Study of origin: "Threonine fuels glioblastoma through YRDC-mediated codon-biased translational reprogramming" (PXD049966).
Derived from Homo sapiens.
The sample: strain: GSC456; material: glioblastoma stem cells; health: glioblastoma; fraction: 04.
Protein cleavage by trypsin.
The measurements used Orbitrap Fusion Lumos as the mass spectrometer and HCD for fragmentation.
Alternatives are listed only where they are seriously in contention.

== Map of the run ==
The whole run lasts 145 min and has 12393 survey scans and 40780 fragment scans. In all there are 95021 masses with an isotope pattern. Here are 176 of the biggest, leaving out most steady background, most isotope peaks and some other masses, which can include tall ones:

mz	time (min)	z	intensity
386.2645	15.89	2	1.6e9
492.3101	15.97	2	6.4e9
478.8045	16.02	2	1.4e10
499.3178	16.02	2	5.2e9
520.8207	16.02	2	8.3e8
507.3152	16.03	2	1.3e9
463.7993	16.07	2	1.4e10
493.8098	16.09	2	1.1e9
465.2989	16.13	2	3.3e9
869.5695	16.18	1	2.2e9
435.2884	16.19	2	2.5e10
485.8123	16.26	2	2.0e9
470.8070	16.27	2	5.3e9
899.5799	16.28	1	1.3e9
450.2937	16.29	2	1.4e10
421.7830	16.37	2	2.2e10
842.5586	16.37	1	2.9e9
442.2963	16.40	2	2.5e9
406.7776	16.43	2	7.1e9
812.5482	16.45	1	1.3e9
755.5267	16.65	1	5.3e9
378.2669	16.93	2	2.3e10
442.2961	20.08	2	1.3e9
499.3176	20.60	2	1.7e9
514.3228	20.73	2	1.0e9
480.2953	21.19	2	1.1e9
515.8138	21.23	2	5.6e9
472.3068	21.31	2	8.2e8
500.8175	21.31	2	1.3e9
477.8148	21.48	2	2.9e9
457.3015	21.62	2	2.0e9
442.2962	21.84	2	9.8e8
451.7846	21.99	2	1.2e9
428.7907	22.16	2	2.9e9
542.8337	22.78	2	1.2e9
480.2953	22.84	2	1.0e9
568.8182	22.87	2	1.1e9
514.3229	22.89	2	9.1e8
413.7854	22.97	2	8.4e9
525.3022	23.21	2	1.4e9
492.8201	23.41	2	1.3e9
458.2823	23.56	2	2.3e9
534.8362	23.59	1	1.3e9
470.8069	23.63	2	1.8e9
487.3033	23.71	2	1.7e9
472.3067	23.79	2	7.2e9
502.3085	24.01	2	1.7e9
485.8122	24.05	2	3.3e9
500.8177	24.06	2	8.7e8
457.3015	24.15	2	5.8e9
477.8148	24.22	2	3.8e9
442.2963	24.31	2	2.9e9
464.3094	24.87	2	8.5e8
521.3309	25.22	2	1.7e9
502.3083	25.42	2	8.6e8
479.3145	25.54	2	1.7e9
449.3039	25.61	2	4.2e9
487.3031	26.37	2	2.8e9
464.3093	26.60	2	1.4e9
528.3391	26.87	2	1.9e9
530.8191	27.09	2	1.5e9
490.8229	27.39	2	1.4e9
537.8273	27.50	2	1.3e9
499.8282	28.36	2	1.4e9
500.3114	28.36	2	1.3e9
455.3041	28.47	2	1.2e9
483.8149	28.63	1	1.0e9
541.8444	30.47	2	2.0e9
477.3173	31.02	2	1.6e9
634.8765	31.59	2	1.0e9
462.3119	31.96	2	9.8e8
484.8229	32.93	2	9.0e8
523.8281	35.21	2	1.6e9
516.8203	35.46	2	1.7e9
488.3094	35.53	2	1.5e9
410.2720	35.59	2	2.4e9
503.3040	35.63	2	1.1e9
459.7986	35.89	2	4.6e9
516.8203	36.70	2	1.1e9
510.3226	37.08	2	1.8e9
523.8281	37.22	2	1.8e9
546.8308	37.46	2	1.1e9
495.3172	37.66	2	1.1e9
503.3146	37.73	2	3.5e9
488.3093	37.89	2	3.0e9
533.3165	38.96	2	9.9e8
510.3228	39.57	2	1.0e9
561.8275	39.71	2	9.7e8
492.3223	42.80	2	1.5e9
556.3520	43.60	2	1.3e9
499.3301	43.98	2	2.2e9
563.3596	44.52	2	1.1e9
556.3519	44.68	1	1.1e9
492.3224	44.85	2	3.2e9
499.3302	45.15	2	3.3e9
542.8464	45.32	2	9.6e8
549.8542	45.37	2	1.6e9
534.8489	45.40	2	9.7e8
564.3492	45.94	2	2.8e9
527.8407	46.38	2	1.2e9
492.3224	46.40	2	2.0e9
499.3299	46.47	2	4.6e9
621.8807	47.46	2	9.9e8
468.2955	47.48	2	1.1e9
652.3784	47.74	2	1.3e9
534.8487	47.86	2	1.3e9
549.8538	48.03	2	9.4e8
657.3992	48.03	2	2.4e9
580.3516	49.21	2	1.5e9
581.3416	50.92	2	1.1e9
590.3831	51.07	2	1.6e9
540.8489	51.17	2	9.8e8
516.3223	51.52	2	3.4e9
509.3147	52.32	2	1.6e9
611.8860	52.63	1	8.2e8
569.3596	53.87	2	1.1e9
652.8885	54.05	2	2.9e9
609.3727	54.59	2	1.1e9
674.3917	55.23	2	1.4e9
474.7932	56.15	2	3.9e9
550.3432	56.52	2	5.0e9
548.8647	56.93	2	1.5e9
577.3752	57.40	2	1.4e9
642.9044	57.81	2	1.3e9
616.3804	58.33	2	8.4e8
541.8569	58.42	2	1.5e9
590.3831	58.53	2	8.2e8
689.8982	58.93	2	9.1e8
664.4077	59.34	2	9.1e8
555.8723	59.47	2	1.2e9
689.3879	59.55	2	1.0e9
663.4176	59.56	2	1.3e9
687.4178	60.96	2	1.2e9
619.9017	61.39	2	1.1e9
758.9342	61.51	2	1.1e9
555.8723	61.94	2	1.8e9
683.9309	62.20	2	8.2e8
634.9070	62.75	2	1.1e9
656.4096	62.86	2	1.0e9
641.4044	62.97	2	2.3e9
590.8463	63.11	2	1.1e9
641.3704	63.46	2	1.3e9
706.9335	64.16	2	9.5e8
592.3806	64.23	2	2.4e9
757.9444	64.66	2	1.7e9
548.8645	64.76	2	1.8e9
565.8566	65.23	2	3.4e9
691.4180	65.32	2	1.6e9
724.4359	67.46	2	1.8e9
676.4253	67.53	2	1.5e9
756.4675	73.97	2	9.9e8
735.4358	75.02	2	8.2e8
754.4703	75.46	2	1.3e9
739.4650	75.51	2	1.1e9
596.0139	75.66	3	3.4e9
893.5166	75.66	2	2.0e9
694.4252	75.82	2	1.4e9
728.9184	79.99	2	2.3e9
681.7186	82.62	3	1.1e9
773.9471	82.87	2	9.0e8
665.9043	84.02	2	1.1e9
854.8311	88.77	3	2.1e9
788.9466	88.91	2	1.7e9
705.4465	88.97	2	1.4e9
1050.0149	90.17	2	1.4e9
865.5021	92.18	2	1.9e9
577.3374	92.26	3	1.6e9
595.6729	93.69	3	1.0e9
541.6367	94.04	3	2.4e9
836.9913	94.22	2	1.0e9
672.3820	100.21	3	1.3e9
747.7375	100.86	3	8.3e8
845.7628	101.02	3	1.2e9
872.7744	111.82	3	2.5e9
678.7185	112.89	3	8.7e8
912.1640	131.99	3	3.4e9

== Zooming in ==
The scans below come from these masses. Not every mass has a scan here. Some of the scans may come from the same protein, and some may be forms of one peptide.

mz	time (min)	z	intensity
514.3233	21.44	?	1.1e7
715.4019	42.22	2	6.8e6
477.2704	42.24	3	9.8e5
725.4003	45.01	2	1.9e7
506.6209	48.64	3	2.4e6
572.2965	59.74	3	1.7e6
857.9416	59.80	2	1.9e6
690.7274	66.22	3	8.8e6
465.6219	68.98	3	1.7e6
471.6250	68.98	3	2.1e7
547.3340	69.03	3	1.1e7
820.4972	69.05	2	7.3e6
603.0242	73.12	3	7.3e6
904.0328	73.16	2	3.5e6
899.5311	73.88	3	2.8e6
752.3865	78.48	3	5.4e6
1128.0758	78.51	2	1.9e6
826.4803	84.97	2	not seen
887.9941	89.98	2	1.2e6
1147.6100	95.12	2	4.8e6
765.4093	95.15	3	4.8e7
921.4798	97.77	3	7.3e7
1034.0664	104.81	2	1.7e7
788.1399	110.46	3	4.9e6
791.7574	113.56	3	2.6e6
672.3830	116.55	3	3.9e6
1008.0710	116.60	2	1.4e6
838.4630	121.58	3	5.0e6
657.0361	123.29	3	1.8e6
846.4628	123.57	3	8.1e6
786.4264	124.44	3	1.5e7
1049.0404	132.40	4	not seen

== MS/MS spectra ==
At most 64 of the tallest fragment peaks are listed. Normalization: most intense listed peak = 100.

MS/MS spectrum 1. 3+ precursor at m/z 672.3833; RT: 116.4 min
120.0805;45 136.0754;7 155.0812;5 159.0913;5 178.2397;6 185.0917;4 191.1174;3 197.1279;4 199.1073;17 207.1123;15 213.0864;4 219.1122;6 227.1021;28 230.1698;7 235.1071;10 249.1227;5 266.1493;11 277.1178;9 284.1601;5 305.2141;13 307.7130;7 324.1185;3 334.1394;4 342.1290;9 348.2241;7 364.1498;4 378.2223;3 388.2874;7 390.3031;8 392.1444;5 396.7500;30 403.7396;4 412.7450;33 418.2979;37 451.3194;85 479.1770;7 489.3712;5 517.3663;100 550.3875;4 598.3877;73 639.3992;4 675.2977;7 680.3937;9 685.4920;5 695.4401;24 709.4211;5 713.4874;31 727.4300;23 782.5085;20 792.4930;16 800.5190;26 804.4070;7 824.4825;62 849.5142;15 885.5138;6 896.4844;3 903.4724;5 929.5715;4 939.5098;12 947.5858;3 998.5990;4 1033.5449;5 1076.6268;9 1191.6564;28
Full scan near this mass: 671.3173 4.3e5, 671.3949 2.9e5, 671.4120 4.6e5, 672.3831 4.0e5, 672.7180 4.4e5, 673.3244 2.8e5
Match: (+304.21)-LVPVSFEDPEFK(+304.21)
Probability correct: 0.99
Lower-ranked matches: n/a
From: Isoform ATE1-2 of Arginyl-tRNA--protein transferase 1 (ATE1, O95260-2)
Annotation:
- b2, 517.3663
- y1, 451.3194
- y2, 598.3877
- y4, 824.4825
- immonium F, 120.0805
- b1, 418.2979
- y4²⁺, 412.7450
- b4, 713.4874
- b8, 1191.6564
- internal PE, 227.1021
- b5, 800.5190
- y3, 727.4300
- b5-H2O, 782.5085
- internal PE-CO, 199.1073
- internal SF-CO, 207.1123
- whole tag, 305.2141
- y5, 939.5098
- internal PVS-H2O, 266.1493
- internal SF, 235.1071
- b7, 1076.6268
- internal FE, 277.1178
- internal EDP, 342.1290
- a1, 390.3031
- internal PVSFED, 675.2977
- internal SFED, 479.1770
- internal FED, 392.1444
- internal FE-CO, 249.1227
- internal PVS, 284.1601
- y3-H2O, 709.4211
- a4, 685.4920
- a2, 489.3712
- internal DP, 213.0864
- y4-H2O²⁺, 403.7396
- b6-H2O, 929.5715
- internal SFE, 364.1498
- internal VP, 197.1279
- internal DP-CO, 185.0917
- b6, 947.5858
- internal EDP-H2O, 324.1185

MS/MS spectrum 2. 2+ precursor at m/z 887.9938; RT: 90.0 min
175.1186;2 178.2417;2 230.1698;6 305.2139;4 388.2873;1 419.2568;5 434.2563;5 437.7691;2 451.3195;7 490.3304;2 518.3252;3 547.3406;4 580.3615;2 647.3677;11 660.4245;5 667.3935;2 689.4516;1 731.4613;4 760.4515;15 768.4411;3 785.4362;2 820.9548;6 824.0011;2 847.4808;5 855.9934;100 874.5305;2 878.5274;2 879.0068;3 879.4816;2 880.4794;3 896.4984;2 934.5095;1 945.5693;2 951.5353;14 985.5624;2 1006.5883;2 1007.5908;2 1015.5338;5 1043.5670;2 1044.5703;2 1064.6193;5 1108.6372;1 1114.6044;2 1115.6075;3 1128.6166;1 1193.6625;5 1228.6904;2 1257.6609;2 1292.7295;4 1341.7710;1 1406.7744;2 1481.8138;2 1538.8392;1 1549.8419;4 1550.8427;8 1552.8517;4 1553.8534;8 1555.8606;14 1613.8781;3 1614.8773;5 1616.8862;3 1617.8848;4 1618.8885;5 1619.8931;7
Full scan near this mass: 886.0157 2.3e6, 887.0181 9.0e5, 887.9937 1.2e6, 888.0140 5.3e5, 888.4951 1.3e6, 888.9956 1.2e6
Match: (+304.21)-NVEIPQLNQLM(+15.99)R
Probability correct: 0.90
Lower-ranked matches: n/a
From: MMS19 nucleotide excision repair protein homolog (MMS19, Q96T76)
Annotation:
- precursor-CH4SO²⁺, 855.9934
- b4, 760.4515
- y8-CH4SO, 951.5353
- b3, 647.3677
- b1, 419.2568
- y8, 1015.5338
- y9-CH4SO, 1064.6193
- y10-CH4SO, 1193.6625
- whole tag, 305.2139
- y11-CH4SO, 1292.7295
- b2, 518.3252
- y1, 175.1186
- b6, 985.5624
- precursor-NH3²⁺, 879.4816
- y10, 1257.6609
- a2, 490.3304
- y9, 1128.6166
Probably co-isolated: (+304.21)-ELLAFQTSEK(+304.21) (2+, m/z 887.52): y1 451.3195, b2 547.3406, y2 580.3615, b3 660.4245, y3 667.3935, b4 731.4613, y4 768.4411, b5 878.5274, y5 896.4984, b6 1006.5883, y6 1043.5670, y7 1114.6044

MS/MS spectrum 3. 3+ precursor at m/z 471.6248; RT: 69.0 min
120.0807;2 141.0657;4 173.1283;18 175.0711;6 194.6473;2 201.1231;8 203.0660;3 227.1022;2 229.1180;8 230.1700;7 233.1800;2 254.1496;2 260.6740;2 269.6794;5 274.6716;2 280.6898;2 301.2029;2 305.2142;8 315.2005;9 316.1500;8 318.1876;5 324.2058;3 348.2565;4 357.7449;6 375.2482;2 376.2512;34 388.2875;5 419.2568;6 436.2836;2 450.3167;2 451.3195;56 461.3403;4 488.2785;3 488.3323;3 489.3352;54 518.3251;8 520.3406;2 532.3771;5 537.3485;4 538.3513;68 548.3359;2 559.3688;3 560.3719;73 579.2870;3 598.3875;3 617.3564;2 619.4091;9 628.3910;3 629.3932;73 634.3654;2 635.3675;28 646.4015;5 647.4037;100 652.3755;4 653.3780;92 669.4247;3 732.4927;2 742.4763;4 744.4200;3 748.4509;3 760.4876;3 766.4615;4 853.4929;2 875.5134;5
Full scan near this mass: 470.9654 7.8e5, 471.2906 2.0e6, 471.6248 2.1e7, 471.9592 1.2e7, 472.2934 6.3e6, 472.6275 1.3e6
Match: (+304.21)-ALASIDSK(+304.21)
Probability correct: 0.99
Lower-ranked matches: n/a
From: Vinculin (VCL, P18206)
Annotation:
- b4, 647.4037
- y3, 653.3780
- b4-H2O, 629.3932
- b3, 560.3719
- y2, 538.3513
- y1, 451.3195
- b2, 489.3352
- b1, 376.2512
- y3-H2O, 635.3675
- internal SI-CO, 173.1283
- a4, 619.4091
- internal ID, 229.1180
- internal SI, 201.1231
- whole tag, 305.2142
- internal SID, 316.1500
- internal DS-CO, 175.0711
- b6, 875.5134
- y2²⁺, 269.6794
- a3, 532.3771
- y3-H2O²⁺, 318.1876
- y4, 766.4615
- a1, 348.2565
- a2, 461.3403
- b5-H2O, 742.4763
- internal DS, 203.0660
- b5, 760.4876
- y4-H2O, 748.4509
- y2-H2O, 520.3406
- y2-H2O²⁺, 260.6740
- a5, 732.4927
- y5, 853.4929

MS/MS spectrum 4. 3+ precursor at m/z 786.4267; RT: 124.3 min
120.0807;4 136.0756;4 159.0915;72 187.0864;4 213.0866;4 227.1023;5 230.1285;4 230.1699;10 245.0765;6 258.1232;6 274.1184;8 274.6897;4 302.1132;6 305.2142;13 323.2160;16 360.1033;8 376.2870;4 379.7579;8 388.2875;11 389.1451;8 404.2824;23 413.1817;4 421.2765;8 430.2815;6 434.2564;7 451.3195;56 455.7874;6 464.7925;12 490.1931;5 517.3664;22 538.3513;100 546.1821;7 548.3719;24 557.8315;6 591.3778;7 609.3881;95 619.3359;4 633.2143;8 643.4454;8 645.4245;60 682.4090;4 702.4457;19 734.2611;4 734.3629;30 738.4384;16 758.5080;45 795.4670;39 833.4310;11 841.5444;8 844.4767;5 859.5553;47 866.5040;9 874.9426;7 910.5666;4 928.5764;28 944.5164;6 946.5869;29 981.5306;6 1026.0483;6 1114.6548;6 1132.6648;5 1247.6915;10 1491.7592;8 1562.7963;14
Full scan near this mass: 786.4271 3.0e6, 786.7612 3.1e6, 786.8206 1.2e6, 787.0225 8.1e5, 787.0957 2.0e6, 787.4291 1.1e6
Match: (+304.21)-VLQLTSWDEDAWASK(+304.21)
Probability correct: 0.99
Lower-ranked matches: n/a
From: Vinculin (VCL, P18206)
Annotation:
- y2, 538.3513
- y3, 609.3881
- immonium W, 159.0915
- b3, 645.4245
- y1, 451.3195
- b5, 859.5553
- b4, 758.5080
- y4, 795.4670
- b6, 946.5869
- b6-H2O, 928.5764
- b1, 404.2824
- b2, 517.3664
- b11, 1562.7963
- whole tag, 305.2142
- b8, 1247.6915
- y5, 866.5040
- b5-H2O, 841.5444
- b10, 1491.7592
- internal DED, 360.1033
- internal SW, 274.1184
- internal SWD, 389.1451
- internal WDED, 546.1821
- y3-H2O, 591.3778
- b7-H2O, 1114.6548
- internal DE, 245.0765
- internal AW, 258.1232
- y6, 981.5306
- internal WD, 302.1132
- internal TSWD, 490.1931
- b7, 1132.6648
- internal AW-CO, 230.1285
- a1, 376.2870

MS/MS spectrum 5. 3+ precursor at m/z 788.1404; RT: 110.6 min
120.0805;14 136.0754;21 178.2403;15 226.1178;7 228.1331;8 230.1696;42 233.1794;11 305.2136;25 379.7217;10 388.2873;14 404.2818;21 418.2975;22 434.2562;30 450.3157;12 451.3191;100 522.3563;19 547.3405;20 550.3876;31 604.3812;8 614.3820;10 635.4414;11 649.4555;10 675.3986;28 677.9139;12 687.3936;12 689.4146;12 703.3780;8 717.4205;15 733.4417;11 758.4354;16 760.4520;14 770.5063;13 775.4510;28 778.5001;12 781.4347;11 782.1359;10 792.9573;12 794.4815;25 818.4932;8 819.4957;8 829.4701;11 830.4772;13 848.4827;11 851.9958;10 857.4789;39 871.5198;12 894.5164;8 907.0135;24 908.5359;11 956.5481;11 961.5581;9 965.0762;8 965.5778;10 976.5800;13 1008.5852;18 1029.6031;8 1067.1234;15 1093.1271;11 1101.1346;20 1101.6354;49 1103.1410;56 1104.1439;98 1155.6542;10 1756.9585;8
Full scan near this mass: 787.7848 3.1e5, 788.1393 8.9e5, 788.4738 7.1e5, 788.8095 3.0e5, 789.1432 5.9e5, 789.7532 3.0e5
Match: (+304.21)-EILDK(+304.21)FTEEVVK(+304.21)
Probability correct: 0.99
Lower-ranked matches: n/a
From: 4-trimethylaminobutyraldehyde dehydrogenase (ALDH9A1, P49189)
Annotation:
- y1, 451.3191
- b9²⁺, 857.4789
- y2, 550.3876
- b1, 434.2562
- b4, 775.4510
- y8²⁺, 794.4815
- whole tag, 305.2136
- b10²⁺, 907.0135
- b2, 547.3405
- y6, 1008.5852
- immonium F, 120.0805
- b6²⁺, 677.9139
- b8²⁺, 792.9573
- y4, 778.5001
- y10²⁺, 908.5359
- b11²⁺, 956.5481
- precursor-H2O³⁺, 782.1359
- y11²⁺ M+1, 965.5778
- y3, 649.4555
- y7, 1155.6542
- y9²⁺, 851.9958
- b5²⁺, 604.3812
- y11²⁺, 965.0762

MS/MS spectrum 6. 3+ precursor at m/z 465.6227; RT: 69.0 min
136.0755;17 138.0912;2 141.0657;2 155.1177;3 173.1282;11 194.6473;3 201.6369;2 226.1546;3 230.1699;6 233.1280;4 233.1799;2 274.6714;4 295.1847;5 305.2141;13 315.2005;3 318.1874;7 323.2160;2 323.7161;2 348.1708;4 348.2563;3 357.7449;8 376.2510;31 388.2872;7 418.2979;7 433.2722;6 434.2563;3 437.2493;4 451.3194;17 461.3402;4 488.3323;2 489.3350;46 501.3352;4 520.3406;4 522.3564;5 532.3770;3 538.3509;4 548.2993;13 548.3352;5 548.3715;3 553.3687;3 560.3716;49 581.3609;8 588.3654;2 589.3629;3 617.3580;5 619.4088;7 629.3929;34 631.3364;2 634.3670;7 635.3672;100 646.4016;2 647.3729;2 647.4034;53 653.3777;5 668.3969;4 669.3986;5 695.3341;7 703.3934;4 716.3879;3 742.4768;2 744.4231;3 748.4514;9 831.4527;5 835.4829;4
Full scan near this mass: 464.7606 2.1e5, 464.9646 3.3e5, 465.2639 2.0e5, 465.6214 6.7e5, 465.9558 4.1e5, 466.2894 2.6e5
Match: no peptide assigned

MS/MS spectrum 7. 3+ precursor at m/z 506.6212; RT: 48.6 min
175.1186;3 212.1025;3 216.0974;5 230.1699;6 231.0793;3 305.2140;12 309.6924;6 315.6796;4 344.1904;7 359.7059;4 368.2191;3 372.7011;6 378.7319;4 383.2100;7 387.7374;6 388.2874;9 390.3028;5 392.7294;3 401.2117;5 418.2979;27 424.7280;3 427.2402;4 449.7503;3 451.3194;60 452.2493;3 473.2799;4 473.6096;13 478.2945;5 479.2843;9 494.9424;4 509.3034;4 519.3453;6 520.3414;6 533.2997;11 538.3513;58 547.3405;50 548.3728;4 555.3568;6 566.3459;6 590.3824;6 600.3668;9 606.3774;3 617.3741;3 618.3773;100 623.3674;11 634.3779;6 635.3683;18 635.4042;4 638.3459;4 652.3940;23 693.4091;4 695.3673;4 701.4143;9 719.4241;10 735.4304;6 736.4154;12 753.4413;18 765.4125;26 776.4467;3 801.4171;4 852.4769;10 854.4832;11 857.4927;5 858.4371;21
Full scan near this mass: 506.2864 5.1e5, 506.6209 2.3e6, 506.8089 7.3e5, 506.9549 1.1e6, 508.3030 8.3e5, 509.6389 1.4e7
Match: (+304.21)-LEAM(+15.99)TNSK(+304.21)
Probability correct: 0.99
Lower-ranked matches: n/a
From: Vinculin (VCL, P18206)
Annotation:
- b3, 618.3773
- y1, 451.3194
- y2, 538.3513
- b2, 547.3405
- b1, 418.2979
- b4, 765.4125
- y3, 652.3940
- y3-NH3, 635.3683
- y4, 753.4413
- y4-NH3, 736.4154
- whole tag, 305.2140
- b4-CH4SO, 701.4143
- b3-H2O, 600.3668
- y2-H2O, 520.3414
- y4-H2O, 735.4304
- a3, 590.3824
- a2, 519.3453
- y3-H2O, 634.3779
- internal TN, 216.0974
- a1, 390.3028
- y4-H2O²⁺, 368.2191

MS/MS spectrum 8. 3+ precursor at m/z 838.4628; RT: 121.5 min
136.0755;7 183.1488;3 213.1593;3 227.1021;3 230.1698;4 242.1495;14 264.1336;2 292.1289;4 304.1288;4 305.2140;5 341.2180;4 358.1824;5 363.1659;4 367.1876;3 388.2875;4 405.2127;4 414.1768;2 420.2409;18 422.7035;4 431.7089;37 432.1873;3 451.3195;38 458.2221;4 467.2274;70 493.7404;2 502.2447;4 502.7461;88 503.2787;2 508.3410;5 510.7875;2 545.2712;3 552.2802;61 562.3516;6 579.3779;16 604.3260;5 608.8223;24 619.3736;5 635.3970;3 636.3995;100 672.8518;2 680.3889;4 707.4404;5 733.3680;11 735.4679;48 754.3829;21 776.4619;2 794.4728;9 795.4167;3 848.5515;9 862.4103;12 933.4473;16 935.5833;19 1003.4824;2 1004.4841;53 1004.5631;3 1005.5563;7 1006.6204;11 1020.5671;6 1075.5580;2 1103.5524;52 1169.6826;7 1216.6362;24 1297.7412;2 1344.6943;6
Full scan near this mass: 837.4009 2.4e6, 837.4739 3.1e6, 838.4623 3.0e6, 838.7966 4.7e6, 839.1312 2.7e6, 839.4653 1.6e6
Match: (+304.21)-DPSEEAAVLQYASLVGQK(+304.21)
Probability correct: 0.99
Lower-ranked matches: n/a
From: Isoform ATE1-2 of Arginyl-tRNA--protein transferase 1 (ATE1, O95260-2) (or a close relative)
Annotation:
- y3, 636.3995
- b7, 1004.4841
- b8, 1103.5524
- y4, 735.4679
- y1, 451.3195
- b9, 1216.6362
- y6, 935.5833
- b1, 420.2409
- b6, 933.4473
- y2, 579.3779
- internal LQ, 242.1495
- b5, 862.4103
- b4, 733.3680
- y7, 1006.6204
- y5, 848.5515
- y8, 1169.6826
- immonium Y, 136.0755
- b10, 1344.6943
- y2-NH3, 562.3516
- b3, 604.3260
- y3-NH3, 619.3736
- whole tag, 305.2140
- internal QYA, 363.1659
- internal LQY, 405.2127
- internal VLQ, 341.2180
- internal QY, 292.1289
- internal VL, 213.1593
- y9, 1297.7412
- internal QY-CO, 264.1336
- a8, 1075.5580

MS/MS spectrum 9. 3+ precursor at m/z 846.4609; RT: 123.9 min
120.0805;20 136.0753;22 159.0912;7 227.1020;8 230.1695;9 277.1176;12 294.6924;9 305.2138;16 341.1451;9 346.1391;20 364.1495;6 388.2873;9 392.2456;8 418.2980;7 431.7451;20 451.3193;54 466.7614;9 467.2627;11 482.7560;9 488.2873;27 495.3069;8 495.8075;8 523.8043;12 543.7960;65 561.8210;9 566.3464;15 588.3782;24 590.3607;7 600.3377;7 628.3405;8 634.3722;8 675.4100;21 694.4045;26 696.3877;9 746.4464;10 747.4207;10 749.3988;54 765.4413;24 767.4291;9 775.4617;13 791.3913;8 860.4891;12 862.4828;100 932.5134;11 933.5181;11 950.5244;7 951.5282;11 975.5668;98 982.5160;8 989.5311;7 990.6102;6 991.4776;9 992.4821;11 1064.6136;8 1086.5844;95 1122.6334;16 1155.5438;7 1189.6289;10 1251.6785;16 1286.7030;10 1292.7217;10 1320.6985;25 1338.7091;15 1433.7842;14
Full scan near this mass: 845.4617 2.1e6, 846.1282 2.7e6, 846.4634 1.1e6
Match: (+304.21)-SLEDLIFESLPENASHK(+304.21)
Probability correct: 0.99
Lower-ranked matches: n/a
From: Isoform ATE1-2 of Arginyl-tRNA--protein transferase 1 (ATE1, O95260-2) (or a close relative)
Annotation:
- b5, 862.4828
- b6, 975.5668
- y7, 1086.5844
- y7²⁺, 543.7960
- b4, 749.3988
- y1, 451.3193
- b9-H2O, 1320.6985
- y2, 588.3782
- y3, 675.4100
- internal FES-H2O, 346.1391
- immonium F, 120.0805
- b8, 1251.6785
- b7, 1122.6334
- whole tag, 305.2138
- b9, 1338.7091
- b10-H2O, 1433.7842
- y5, 860.4891
- internal FE, 277.1176
- y4, 746.4464
- y9, 1286.7030
- internal PEN, 341.1451
- y2²⁺, 294.6924
- b3, 634.3722
- internal PE, 227.1020
- b1, 392.2456
- y8²⁺, 600.3377
- y6, 989.5311
- internal FES, 364.1495

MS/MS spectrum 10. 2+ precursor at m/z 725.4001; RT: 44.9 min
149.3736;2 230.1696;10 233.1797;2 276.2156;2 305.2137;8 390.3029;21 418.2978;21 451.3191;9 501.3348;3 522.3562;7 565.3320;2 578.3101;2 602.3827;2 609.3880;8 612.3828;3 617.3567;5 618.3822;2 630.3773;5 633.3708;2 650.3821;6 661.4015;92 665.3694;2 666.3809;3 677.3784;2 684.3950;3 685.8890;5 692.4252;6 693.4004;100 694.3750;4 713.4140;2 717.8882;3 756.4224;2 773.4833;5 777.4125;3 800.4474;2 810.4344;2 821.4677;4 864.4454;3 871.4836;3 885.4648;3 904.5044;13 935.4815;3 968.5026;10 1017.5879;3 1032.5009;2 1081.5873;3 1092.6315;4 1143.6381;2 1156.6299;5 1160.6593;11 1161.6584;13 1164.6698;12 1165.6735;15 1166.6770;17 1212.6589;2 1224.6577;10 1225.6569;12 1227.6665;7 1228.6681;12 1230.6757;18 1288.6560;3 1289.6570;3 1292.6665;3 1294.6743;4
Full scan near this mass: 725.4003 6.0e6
Match: (+304.21)-IM(+15.99)EM(+15.99)SAK(+304.21)
Probability correct: 0.90
Lower-ranked matches: n/a
From: 4-trimethylaminobutyraldehyde dehydrogenase (ALDH9A1, P49189)
Annotation:
- precursor-CH4SO²⁺, 693.4004
- b1, 418.2978
- a1, 390.3029
- y6-CH4SO, 968.5026
- y1, 451.3191
- whole tag, 305.2137
- y3, 609.3880
- y2, 522.3562
- y4-CH4SO, 692.4252
- b3-CH4SO, 630.3773
- b3, 694.3750
- y5-CH4SO, 821.4677
- a3, 666.3809
- b2-CH4SO, 501.3348
- b5-CH4SO, 864.4454
- b4-CH4SO, 777.4125
- b6-CH4SO, 935.4815
- y5, 885.4648
- y6, 1032.5009
- b2, 565.3320
- y4, 756.4224

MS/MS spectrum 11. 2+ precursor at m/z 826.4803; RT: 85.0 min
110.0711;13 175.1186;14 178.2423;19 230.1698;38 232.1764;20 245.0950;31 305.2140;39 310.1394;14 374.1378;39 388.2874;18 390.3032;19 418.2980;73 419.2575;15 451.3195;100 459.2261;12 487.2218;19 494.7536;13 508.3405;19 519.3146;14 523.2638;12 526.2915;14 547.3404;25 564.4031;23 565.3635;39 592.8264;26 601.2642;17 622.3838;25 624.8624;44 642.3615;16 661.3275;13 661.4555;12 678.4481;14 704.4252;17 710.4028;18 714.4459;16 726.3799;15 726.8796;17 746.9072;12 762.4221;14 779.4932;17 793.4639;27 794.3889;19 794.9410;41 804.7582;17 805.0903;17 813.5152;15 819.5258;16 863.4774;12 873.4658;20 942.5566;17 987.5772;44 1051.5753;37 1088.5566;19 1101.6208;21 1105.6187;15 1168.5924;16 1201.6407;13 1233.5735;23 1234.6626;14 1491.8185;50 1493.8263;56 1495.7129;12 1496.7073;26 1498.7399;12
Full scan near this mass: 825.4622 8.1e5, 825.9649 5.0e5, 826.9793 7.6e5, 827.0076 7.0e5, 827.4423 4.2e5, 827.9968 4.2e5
Match: (+304.21)-IEYYSQLK(+304.21)
Probability correct: 0.99
Lower-ranked matches: n/a
From: 4-trimethylaminobutyraldehyde dehydrogenase (ALDH9A1, P49189)
Annotation:
- y1, 451.3195
- b1, 418.2980
- whole tag, 305.2140
- b2, 547.3404
- y2, 564.4031
- b4, 873.4658
- a1, 390.3032
- b6, 1088.5566
- b3, 710.4028
- y5, 942.5566
- y4, 779.4932
- y6, 1105.6187
- y7, 1234.6626
- b7, 1201.6407

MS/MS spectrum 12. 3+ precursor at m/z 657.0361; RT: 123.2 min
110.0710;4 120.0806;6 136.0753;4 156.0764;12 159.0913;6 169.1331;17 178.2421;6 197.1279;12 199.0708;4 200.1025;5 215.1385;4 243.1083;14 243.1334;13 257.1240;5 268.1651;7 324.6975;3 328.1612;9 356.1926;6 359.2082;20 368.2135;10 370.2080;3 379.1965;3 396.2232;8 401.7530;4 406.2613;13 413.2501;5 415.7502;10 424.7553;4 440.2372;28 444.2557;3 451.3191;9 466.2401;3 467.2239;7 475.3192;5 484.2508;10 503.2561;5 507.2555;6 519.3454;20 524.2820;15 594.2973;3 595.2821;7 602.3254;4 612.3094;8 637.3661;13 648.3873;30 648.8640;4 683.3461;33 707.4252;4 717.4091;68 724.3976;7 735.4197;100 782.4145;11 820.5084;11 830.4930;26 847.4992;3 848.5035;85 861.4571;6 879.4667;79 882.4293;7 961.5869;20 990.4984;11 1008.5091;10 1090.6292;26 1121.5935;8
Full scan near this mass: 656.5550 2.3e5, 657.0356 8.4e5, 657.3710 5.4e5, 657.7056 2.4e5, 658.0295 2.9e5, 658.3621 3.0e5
Match: (+304.21)-TIESILEPVAQQISH
Probability correct: 0.99
Lower-ranked matches: n/a
From: Vinculin (VCL, P18206)
Annotation:
- b4, 735.4197
- b5, 848.5035
- y8, 879.4667
- b4-H2O, 717.4091
- y6, 683.3461
- b3, 648.3873
- y8²⁺, 440.2372
- b5-H2O, 830.4930
- b7, 1090.6292
- b2, 519.3454
- b6, 961.5869
- internal PV-CO, 169.1331
- internal PVAQQ, 524.2820
- y2, 243.1083
- internal PVAQQI, 637.3661
- b1, 406.2613
- internal IE, 243.1334
- internal PV, 197.1279
- y1, 156.0764
- a5, 820.5084
- y7, 782.4145
- y9-H2O, 990.4984
- y9, 1008.5091
- y4, 484.2508
- internal AQQ, 328.1612
- y5, 612.3094
- y10, 1121.5935
- internal PVAQ, 396.2232
- y5-NH3, 595.2821
- y4-NH3, 467.2239
- internal PVA, 268.1651
- y8-H2O, 861.4571
- y3, 356.1926
- internal QQ, 257.1240
- internal AQ, 200.1025
- immonium H, 110.0710
- internal IE-CO, 215.1385
- a4, 707.4252
- internal QQI, 370.2080
- y4-H2O, 466.2401
- y5-H2O, 594.2973

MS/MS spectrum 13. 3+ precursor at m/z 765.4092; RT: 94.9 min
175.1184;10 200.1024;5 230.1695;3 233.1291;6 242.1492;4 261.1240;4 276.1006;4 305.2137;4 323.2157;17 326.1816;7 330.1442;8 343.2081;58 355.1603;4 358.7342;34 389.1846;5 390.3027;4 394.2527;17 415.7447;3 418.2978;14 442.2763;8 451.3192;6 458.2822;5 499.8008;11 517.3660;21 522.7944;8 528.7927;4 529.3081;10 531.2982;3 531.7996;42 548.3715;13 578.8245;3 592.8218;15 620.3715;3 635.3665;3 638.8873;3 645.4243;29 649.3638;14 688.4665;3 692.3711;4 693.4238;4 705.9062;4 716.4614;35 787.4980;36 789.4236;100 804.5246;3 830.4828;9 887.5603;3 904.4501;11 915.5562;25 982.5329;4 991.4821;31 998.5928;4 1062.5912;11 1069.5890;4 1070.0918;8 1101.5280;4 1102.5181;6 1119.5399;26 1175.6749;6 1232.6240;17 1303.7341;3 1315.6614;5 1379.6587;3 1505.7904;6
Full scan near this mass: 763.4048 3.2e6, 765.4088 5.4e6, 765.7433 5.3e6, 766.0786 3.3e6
Match: (+304.21)-LVQAAQM(+15.99)LQSDPYSVPAR
Probability correct: 0.99
Lower-ranked matches: n/a
From: Vinculin (VCL, P18206)
Annotation:
- y7, 789.4236
- y3, 343.2081
- b5, 787.4980
- b4, 716.4614
- y9, 991.4821
- b3, 645.4243
- y10, 1119.5399
- b6, 915.5562
- b2, 517.3660
- y11, 1232.6240
- b1, 418.2978
- y8, 904.4501
- b7, 1062.5912
- y5, 529.3081
- y1, 175.1184
- y4, 442.2763
- y3-NH3, 326.1816
- b8, 1175.6749
- b11, 1505.7904
- y10-NH3, 1102.5181
- internal M(+15.99)L-CO, 233.1291
- internal QA, 200.1024
- internal QM(+15.99)L, 389.1846
- y12-CH4SO, 1315.6614
- internal M(+15.99)L, 261.1240
- y10-H2O, 1101.5280
- y6, 692.3711
- whole tag, 305.2137
- a1, 390.3027
- internal QM(+15.99), 276.1006
- internal LQ, 242.1492
- b7-CH4SO, 998.5928
- b9, 1303.7341
- y12, 1379.6587
- a6, 887.5603
- a4, 688.4665

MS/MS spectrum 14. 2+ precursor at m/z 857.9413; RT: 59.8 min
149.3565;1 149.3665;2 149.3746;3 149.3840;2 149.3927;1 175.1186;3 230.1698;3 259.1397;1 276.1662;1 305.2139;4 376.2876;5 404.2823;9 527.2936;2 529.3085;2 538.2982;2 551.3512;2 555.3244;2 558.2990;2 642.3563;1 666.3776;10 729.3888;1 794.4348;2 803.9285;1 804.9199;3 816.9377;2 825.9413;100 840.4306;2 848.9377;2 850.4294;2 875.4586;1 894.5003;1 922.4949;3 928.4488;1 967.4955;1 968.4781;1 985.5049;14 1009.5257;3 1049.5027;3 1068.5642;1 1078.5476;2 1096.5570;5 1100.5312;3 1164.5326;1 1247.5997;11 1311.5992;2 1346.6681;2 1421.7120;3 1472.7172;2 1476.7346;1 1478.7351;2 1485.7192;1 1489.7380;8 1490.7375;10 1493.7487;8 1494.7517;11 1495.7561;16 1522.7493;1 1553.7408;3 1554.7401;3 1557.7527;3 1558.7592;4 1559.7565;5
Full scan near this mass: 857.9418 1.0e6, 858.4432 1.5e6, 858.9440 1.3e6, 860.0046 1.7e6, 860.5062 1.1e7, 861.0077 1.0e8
Match: (+304.21)-VFDQQSSPM(+15.99)VTR
Probability correct: 0.99
Lower-ranked matches: n/a
From: Phosphatidylinositol 3,4,5-trisphosphate 5-phosphatase 2 (INPPL1, O15357)
Annotation:
- precursor-CH4SO²⁺, 825.9413
- y9-CH4SO, 985.5049
- y11-CH4SO, 1247.5997
- b3, 666.3776
- b1, 404.2823
- b7, 1096.5570
- a1, 376.2876
- whole tag, 305.2139
- y10-CH4SO, 1100.5312
- y9, 1049.5027
- y1, 175.1186
- b10-H2O, 1421.7120
- b5, 922.4949
- b6, 1009.5257
- y11, 1311.5992
- y5-CH4SO, 555.3244
- b4, 794.4348
- b2, 551.3512
- precursor-H2O²⁺, 848.9377
- b7-H2O, 1078.5476
- y6-CH4SO, 642.3563
- y7-CH4SO, 729.3888
- y10, 1164.5326
- b11-H2O, 1522.7493
- a5, 894.5003
- a7, 1068.5642
- y2-NH3, 259.1397
- y2, 276.1662

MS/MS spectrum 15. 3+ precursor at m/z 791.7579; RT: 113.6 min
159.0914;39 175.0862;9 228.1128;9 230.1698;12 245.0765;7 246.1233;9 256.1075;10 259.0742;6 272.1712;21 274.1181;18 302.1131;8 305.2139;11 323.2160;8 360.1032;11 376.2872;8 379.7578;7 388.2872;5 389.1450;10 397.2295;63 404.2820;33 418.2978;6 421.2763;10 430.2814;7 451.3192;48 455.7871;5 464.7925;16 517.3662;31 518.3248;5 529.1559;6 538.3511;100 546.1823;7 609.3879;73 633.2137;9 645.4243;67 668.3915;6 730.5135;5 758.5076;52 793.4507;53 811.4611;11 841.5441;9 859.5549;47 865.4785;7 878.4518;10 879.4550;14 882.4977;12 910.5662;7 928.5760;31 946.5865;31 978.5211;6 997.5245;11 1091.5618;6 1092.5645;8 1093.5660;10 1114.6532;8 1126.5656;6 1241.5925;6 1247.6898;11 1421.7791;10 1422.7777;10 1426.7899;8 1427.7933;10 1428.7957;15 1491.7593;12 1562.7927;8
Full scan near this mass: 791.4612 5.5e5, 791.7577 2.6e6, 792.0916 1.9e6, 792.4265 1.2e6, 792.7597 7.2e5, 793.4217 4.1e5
Compared with scan 4, the neutral mass is about 15.99 Da heavier. Recurring here: scan 4's b5, b6, b8, b10, b11, y1, y2 and y3. Shifted by that mass: scan 4's y4 to 811.4611, y5 to 882.4977, y6 to 997.5245.
Match: (+304.21)-VLQLTSWDEDAW(+15.99)ASK(+304.21)
Probability correct: 0.90
Lower-ranked matches: n/a
From: Vinculin (VCL, P18206)
Annotation:
- y2, 538.3511
- y3, 609.3879
- b3, 645.4243
- y4-H2O²⁺, 397.2295
- y4-H2O, 793.4507
- b4, 758.5076
- y1, 451.3192
- b5, 859.5549
- immonium W, 159.0914
- b1, 404.2820
- b6-H2O, 928.5760
- b6, 946.5865
- b2, 517.3662
- internal SW, 274.1181
- y5, 882.4977
- b10, 1491.7593
- whole tag, 305.2139
- b8, 1247.6898
- internal DED, 360.1032
- y4, 811.4611
- y6, 997.5245
- internal SWD, 389.1450
- internal SW-H2O, 256.1075
- internal SW-CO, 246.1233
- b5-H2O, 841.5441
- b7-H2O, 1114.6532
- b11, 1562.7927
- internal WD, 302.1131
- a1, 376.2872
- internal DE, 245.0765
- y5-NH3, 865.4785
- internal WDED, 546.1823
- y8, 1241.5925
- y7, 1126.5656
- a4, 730.5135

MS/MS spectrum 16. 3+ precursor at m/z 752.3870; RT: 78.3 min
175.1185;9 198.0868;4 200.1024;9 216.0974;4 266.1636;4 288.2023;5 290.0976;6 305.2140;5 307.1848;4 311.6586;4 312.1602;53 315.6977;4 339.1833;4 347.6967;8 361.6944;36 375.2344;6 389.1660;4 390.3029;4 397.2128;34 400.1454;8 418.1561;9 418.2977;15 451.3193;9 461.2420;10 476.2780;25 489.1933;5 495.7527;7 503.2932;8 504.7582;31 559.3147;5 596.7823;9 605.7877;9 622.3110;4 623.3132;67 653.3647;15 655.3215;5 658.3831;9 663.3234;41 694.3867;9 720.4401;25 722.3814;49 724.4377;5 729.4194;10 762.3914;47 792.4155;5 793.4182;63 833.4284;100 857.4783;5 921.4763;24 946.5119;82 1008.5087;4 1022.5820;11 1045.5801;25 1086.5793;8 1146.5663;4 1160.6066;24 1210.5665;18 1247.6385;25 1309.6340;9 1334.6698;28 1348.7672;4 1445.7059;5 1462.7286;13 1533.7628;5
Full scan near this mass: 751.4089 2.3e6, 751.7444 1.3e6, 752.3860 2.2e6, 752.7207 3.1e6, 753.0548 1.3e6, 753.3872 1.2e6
Match: (+304.21)-GNM(+15.99)VAQSSDVIAVC(+57.02)QSLR
Probability correct: 0.99
Lower-ranked matches: n/a
From: MMS19 nucleotide excision repair protein homolog (MMS19, Q96T76)
Annotation:
- y7, 833.4284
- y8, 946.5119
- b3, 623.3132
- b5, 793.4182
- b4, 722.3814
- y6, 762.3914
- y5, 663.3234
- y12, 1334.6698
- y9, 1045.5801
- b2, 476.2780
- y11, 1247.6385
- y10, 1160.6066
- b6, 921.4763
- b9, 1210.5665
- y13, 1462.7286
- b5-CH4SO, 729.4194
- b4-CH4SO, 658.3831
- b10, 1309.6340
- y1, 175.1185
- internal AQ, 200.1024
- internal QSSD, 418.1561
- a4, 694.3867
- y4, 503.2932
- y3, 375.2344
- internal SSD, 290.0976
- whole tag, 305.2140
- y2, 288.2023
- y13-NH3, 1445.7059
- b6-CH4SO, 857.4783
- y14, 1533.7628
- b3-CH4SO, 559.3147
- b7, 1008.5087
- b9-CH4SO, 1146.5663
- internal QS, 216.0974
- internal QS-H2O, 198.0868
- internal SSDV, 389.1660

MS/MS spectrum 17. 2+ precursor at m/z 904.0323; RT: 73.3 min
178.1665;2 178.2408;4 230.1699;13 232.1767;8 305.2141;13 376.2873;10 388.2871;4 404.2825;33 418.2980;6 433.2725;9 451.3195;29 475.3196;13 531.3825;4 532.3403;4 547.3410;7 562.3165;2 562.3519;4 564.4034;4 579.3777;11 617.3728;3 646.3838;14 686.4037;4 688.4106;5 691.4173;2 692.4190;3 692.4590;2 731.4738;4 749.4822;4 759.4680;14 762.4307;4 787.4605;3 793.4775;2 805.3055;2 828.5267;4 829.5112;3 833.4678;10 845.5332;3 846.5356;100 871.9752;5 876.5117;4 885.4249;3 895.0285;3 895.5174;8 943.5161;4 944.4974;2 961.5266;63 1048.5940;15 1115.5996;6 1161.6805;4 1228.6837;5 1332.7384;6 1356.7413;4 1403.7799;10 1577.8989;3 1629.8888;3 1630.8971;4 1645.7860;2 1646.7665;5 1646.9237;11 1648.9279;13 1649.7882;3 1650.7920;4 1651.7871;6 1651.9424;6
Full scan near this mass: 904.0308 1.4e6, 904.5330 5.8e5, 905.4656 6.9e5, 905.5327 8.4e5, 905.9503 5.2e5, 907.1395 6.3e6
Match: (+304.21)-VAGNISDPGLQK(+304.21)
Probability correct: 0.99
Lower-ranked matches: n/a
From: Vinculin (VCL, P18206)
Annotation:
- y5, 846.5356
- b7, 961.5266
- b1, 404.2825
- y1, 451.3195
- y7, 1048.5940
- b5, 759.4680
- b4, 646.3838
- whole tag, 305.2141
- b2, 475.3196
- y2, 579.3777
- y11, 1403.7799
- a1, 376.2873
- precursor-NH3²⁺, 895.5174
- b9, 1115.5996
- y10, 1332.7384
- b10, 1228.6837
- b7-H2O, 943.5161
- y8, 1161.6805
- b3, 532.3403
- y4-H2O, 731.4738
- b11, 1356.7413
- y2-NH3, 562.3519
- y4, 749.4822
- precursor-H2O²⁺, 895.0285
- y5-NH3, 829.5112
- y3, 692.4590
- b7-NH3, 944.4974

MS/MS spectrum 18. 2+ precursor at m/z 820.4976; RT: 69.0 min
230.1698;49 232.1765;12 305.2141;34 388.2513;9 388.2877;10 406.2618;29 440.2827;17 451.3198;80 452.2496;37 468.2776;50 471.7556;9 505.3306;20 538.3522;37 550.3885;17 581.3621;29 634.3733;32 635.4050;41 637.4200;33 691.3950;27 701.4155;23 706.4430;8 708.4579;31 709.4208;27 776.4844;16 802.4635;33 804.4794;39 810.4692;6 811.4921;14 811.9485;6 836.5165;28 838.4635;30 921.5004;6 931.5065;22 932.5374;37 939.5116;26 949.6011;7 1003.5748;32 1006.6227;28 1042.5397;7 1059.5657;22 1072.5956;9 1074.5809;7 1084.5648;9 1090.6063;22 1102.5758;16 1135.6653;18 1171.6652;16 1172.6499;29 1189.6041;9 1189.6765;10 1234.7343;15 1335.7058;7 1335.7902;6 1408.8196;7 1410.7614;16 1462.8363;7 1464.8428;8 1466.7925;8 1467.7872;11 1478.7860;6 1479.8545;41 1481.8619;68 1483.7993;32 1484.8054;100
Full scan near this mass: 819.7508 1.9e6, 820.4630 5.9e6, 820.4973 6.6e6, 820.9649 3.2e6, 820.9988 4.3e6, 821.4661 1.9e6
Match: (+304.21)-TVEGIQASVK(+304.21)
Probability correct: 0.99
Lower-ranked matches: n/a
From: Vinculin (VCL, P18206)
Annotation:
- y1, 451.3198
- b5, 804.4794
- b6, 932.5374
- whole tag, 305.2141
- y3, 637.4200
- b7, 1003.5748
- b3, 634.3733
- y4, 708.4579
- b1, 406.2618
- b9-NH3, 1172.6499
- y7, 1006.6227
- y5, 836.5165
- b4, 691.3950
- b8, 1090.6063
- b2, 505.3306
- y8, 1135.6653
- y2, 550.3885
- b9-H2O, 1171.6652
- a5, 776.4844
- y9, 1234.7343
- precursor-H2O²⁺, 811.4921
- b9, 1189.6765
- b8-H2O, 1072.5956
- y6, 949.6011

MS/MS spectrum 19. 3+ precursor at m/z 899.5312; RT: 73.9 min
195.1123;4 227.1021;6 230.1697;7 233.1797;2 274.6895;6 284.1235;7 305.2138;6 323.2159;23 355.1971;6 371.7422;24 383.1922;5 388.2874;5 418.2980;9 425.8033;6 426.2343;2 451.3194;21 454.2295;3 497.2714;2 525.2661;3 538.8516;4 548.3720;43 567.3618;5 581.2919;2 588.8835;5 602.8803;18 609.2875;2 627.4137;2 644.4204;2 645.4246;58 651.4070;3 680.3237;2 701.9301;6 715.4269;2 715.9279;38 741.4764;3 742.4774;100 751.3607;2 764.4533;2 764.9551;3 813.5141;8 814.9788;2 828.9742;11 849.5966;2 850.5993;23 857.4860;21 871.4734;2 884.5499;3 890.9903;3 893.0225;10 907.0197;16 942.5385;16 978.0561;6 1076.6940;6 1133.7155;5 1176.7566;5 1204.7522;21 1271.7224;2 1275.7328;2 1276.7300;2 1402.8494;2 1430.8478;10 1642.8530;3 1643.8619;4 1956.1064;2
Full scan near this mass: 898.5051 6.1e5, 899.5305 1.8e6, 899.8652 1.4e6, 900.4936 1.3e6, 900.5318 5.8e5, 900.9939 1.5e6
Match: (+304.21)-LK(+304.21)PEGAPEPEGVAAPPPK(+304.21)
Probability correct: 0.99
Lower-ranked matches: n/a
From: Phosphatidylinositol 3,4,5-trisphosphate 5-phosphatase 2 (INPPL1, O15357)
Annotation:
- y4, 742.4774
- y3, 645.4246
- y2, 548.3720
- b8²⁺, 715.9279
- y4²⁺, 371.7422
- b2, 850.5993
- y3²⁺, 323.2159
- b6, 1204.7522
- y1, 451.3194
- b11²⁺, 857.4860
- b6²⁺, 602.8803
- b12²⁺, 907.0197
- b13²⁺, 942.5385
- b10²⁺, 828.9742
- b8, 1430.8478
- b1, 418.2980
- y5, 813.5141
- internal PEG, 284.1235
- whole tag, 305.2138
- internal PE, 227.1021
- b14²⁺, 978.0561
- y2²⁺, 274.6895
- b2²⁺, 425.8033
- b4, 1076.6940
- b5²⁺, 567.3618
- a6, 1176.7566
- b5, 1133.7155
- internal PEGV, 383.1922
- internal PP, 195.1123
- b4²⁺, 538.8516
- internal PEGVA, 454.2295
- internal PEGVAA, 525.2661
- y6, 884.5499
- b9²⁺ M+1, 764.9551
- b7²⁺, 651.4070
- y3-H2O, 627.4137
- b9²⁺, 764.4533
- a8, 1402.8494
- internal PEPEGV, 609.2875

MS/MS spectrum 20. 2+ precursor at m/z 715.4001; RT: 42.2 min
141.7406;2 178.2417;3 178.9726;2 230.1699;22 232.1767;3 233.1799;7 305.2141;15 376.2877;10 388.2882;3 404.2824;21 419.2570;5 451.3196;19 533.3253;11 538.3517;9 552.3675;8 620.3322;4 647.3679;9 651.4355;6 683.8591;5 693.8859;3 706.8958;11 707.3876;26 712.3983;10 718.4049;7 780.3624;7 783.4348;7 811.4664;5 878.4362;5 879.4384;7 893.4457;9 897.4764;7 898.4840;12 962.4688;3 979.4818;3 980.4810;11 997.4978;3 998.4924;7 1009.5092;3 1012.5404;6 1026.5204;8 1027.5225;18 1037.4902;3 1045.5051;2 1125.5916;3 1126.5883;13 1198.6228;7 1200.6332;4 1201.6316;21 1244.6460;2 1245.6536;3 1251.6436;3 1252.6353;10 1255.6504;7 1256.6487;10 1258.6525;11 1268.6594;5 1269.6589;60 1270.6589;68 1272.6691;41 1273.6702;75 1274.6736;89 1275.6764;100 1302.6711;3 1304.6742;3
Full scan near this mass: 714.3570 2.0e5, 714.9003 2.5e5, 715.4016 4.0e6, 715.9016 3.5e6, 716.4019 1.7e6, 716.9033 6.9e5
Match: (+304.21)-VENAC(+57.02)TK(+304.21)
Probability correct: 0.99
Lower-ranked matches: n/a
From: Vinculin (VCL, P18206)
Annotation:
- b1, 404.2824
- y1, 451.3196
- whole tag, 305.2141
- b2, 533.3253
- y3, 712.3983
- a1, 376.2877
- b3, 647.3679
- y6, 1026.5204
- y2, 552.3675
- b4, 718.4049
- y4, 783.4348
- y5, 897.4764
- b5, 878.4362
- b6, 979.4818

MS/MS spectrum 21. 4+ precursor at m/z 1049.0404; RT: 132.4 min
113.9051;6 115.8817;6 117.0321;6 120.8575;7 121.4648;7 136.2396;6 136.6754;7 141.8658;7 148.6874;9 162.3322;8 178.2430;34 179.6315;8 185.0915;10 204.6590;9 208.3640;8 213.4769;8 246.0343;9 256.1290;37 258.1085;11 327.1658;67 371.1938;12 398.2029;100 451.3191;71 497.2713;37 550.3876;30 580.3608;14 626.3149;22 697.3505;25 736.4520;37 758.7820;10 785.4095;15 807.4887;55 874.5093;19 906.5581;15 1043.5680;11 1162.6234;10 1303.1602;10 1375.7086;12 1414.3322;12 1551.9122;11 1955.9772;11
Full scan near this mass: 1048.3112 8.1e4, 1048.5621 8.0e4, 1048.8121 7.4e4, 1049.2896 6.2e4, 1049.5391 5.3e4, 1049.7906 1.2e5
Match: (+42.01)-AAAAAVEAAAPM(+15.99)GALWGLVHDFVVGQQEGPADQVAADVK(+304.21)
Probability correct: 0.90
Lower-ranked matches: n/a
From: MMS19 nucleotide excision repair protein homolog (MMS19, Q96T76)
Annotation:
- b5, 398.2029
- y1, 451.3191
- b4, 327.1658
- y5, 807.4887
- y4, 736.4520
- b3, 256.1290
- b6, 497.2713
- y2, 550.3876
- b8, 697.3505
- b7, 626.3149
- y6, 906.5581
- internal AAVE, 371.1938
- internal QE, 258.1085
- b2, 185.0915

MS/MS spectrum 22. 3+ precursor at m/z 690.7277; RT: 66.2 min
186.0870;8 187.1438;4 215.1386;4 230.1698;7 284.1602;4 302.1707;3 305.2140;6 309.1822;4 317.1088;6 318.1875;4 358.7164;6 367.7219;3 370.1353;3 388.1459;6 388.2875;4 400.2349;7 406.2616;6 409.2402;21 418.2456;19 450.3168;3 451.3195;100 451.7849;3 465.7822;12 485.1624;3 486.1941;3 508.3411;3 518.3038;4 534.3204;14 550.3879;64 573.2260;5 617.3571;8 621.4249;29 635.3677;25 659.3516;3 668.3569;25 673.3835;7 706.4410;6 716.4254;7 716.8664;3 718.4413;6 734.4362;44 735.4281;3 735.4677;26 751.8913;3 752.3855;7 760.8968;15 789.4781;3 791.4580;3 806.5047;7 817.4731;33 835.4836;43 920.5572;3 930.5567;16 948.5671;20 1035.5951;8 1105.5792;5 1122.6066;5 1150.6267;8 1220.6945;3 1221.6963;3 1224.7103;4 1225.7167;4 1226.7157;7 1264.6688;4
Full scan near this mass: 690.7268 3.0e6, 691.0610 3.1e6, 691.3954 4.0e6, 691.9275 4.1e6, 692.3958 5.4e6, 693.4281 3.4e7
Match: (+304.21)-TQTVTISDNANAVK(+304.21)
Probability correct: 0.99
Lower-ranked matches: n/a
From: Protein 4.1 (EPB41, P11171)
Annotation:
- y1, 451.3195
- y2, 550.3879
- b4, 734.4362
- b5, 835.4836
- b5-H2O, 817.4731
- y3, 621.4249
- y4, 735.4677
- b3, 635.3677
- b6, 948.5671
- b6-H2O, 930.5567
- b2, 534.3204
- b8, 1150.6267
- b7, 1035.5951
- b3-H2O, 617.3571
- internal NA, 186.0870
- y5, 806.5047
- b4-H2O, 716.4254
- b1, 406.2616
- whole tag, 305.2140
- y4-NH3, 718.4413
- a4, 706.4410
- internal SDNA, 388.1459
- internal SDN, 317.1088
- y8, 1122.6066
- y8-NH3, 1105.5792
- internal TI-CO, 187.1438
- internal TI, 215.1386
- internal TVT-H2O, 284.1602
- b9, 1264.6688
- y5-NH3, 789.4781
- internal TVT, 302.1707

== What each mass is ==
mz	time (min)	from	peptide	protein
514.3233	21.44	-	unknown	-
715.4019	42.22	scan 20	(+304.21)-VENAC(+57.02)TK(+304.21)	VCL
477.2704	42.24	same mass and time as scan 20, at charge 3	(+304.21)-VENAC(+57.02)TK(+304.21)	VCL
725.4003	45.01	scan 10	(+304.21)-IM(+15.99)EM(+15.99)SAK(+304.21)	ALDH9A1
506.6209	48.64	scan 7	(+304.21)-LEAM(+15.99)TNSK(+304.21)	VCL
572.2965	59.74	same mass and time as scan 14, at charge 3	(+304.21)-VFDQQSSPM(+15.99)VTR	INPPL1
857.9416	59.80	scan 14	(+304.21)-VFDQQSSPM(+15.99)VTR	INPPL1
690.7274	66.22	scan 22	(+304.21)-TQTVTISDNANAVK(+304.21)	EPB41
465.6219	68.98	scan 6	unknown	-
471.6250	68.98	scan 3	(+304.21)-ALASIDSK(+304.21)	VCL
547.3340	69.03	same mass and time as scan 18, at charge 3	(+304.21)-TVEGIQASVK(+304.21)	VCL
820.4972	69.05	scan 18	(+304.21)-TVEGIQASVK(+304.21)	VCL
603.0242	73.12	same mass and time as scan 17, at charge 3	(+304.21)-VAGNISDPGLQK(+304.21)	VCL
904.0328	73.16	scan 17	(+304.21)-VAGNISDPGLQK(+304.21)	VCL
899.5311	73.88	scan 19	(+304.21)-LK(+304.21)PEGAPEPEGVAAPPPK(+304.21)	INPPL1
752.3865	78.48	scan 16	(+304.21)-GNM(+15.99)VAQSSDVIAVC(+57.02)QSLR	MMS19
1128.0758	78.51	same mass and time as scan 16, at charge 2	(+304.21)-GNM(+15.99)VAQSSDVIAVC(+57.02)QSLR	MMS19
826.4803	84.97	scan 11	(+304.21)-IEYYSQLK(+304.21)	ALDH9A1
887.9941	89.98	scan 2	(+304.21)-NVEIPQLNQLM(+15.99)R	MMS19
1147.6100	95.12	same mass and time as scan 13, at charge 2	(+304.21)-LVQAAQM(+15.99)LQSDPYSVPAR	VCL
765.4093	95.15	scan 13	(+304.21)-LVQAAQM(+15.99)LQSDPYSVPAR	VCL
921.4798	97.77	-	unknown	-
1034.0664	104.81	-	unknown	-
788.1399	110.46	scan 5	(+304.21)-EILDK(+304.21)FTEEVVK(+304.21)	ALDH9A1
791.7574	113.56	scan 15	(+304.21)-VLQLTSWDEDAW(+15.99)ASK(+304.21)	VCL
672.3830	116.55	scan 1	(+304.21)-LVPVSFEDPEFK(+304.21)	ATE1
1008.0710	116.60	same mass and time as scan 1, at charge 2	(+304.21)-LVPVSFEDPEFK(+304.21)	ATE1
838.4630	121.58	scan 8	(+304.21)-DPSEEAAVLQYASLVGQK(+304.21)	ATE1 (or a close relative)
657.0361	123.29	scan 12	(+304.21)-TIESILEPVAQQISH	VCL
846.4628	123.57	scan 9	(+304.21)-SLEDLIFESLPENASHK(+304.21)	ATE1 (or a close relative)
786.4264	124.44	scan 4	(+304.21)-VLQLTSWDEDAWASK(+304.21)	VCL
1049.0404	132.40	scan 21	(+42.01)-AAAAAVEAAAPM(+15.99)GALWGLVHDFVVGQQEGPADQVAADVK(+304.21)	MMS19

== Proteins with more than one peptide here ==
- Scans 1, 8 and 9: 3 peptides of Isoform ATE1-2 of Arginyl-tRNA--protein transferase 1 (ATE1, O95260-2). These scans cover residues 253-269, 274-285 and 491-508 of its 518 residues. 2 of the peptides could also come from a close relative.
- Scans 2, 16 and 21: 3 peptides of MMS19 nucleotide excision repair protein homolog (MMS19, Q96T76). These scans cover residues 2-40, 586-603 and 728-739 of its 1030 residues.
- Scans 3, 4, 7, 12, 13, 15, 17, 18 and 20: 8 peptides of Vinculin (VCL, P18206). These scans cover residues 8-22, 81-105, 247-261, 269-276, 374-381, 657-666 and 804-815 of its 1134 residues.
- Scans 5, 10 and 11: 3 peptides of 4-trimethylaminobutyraldehyde dehydrogenase (ALDH9A1, P49189). These scans cover residues 240-246, 299-310 and 474-481 of its 494 residues.
- Scans 14 and 19: 2 peptides of Phosphatidylinositol 3,4,5-trisphosphate 5-phosphatase 2 (INPPL1, O15357). These scans cover residues 235-246 and 961-978 of its 1258 residues.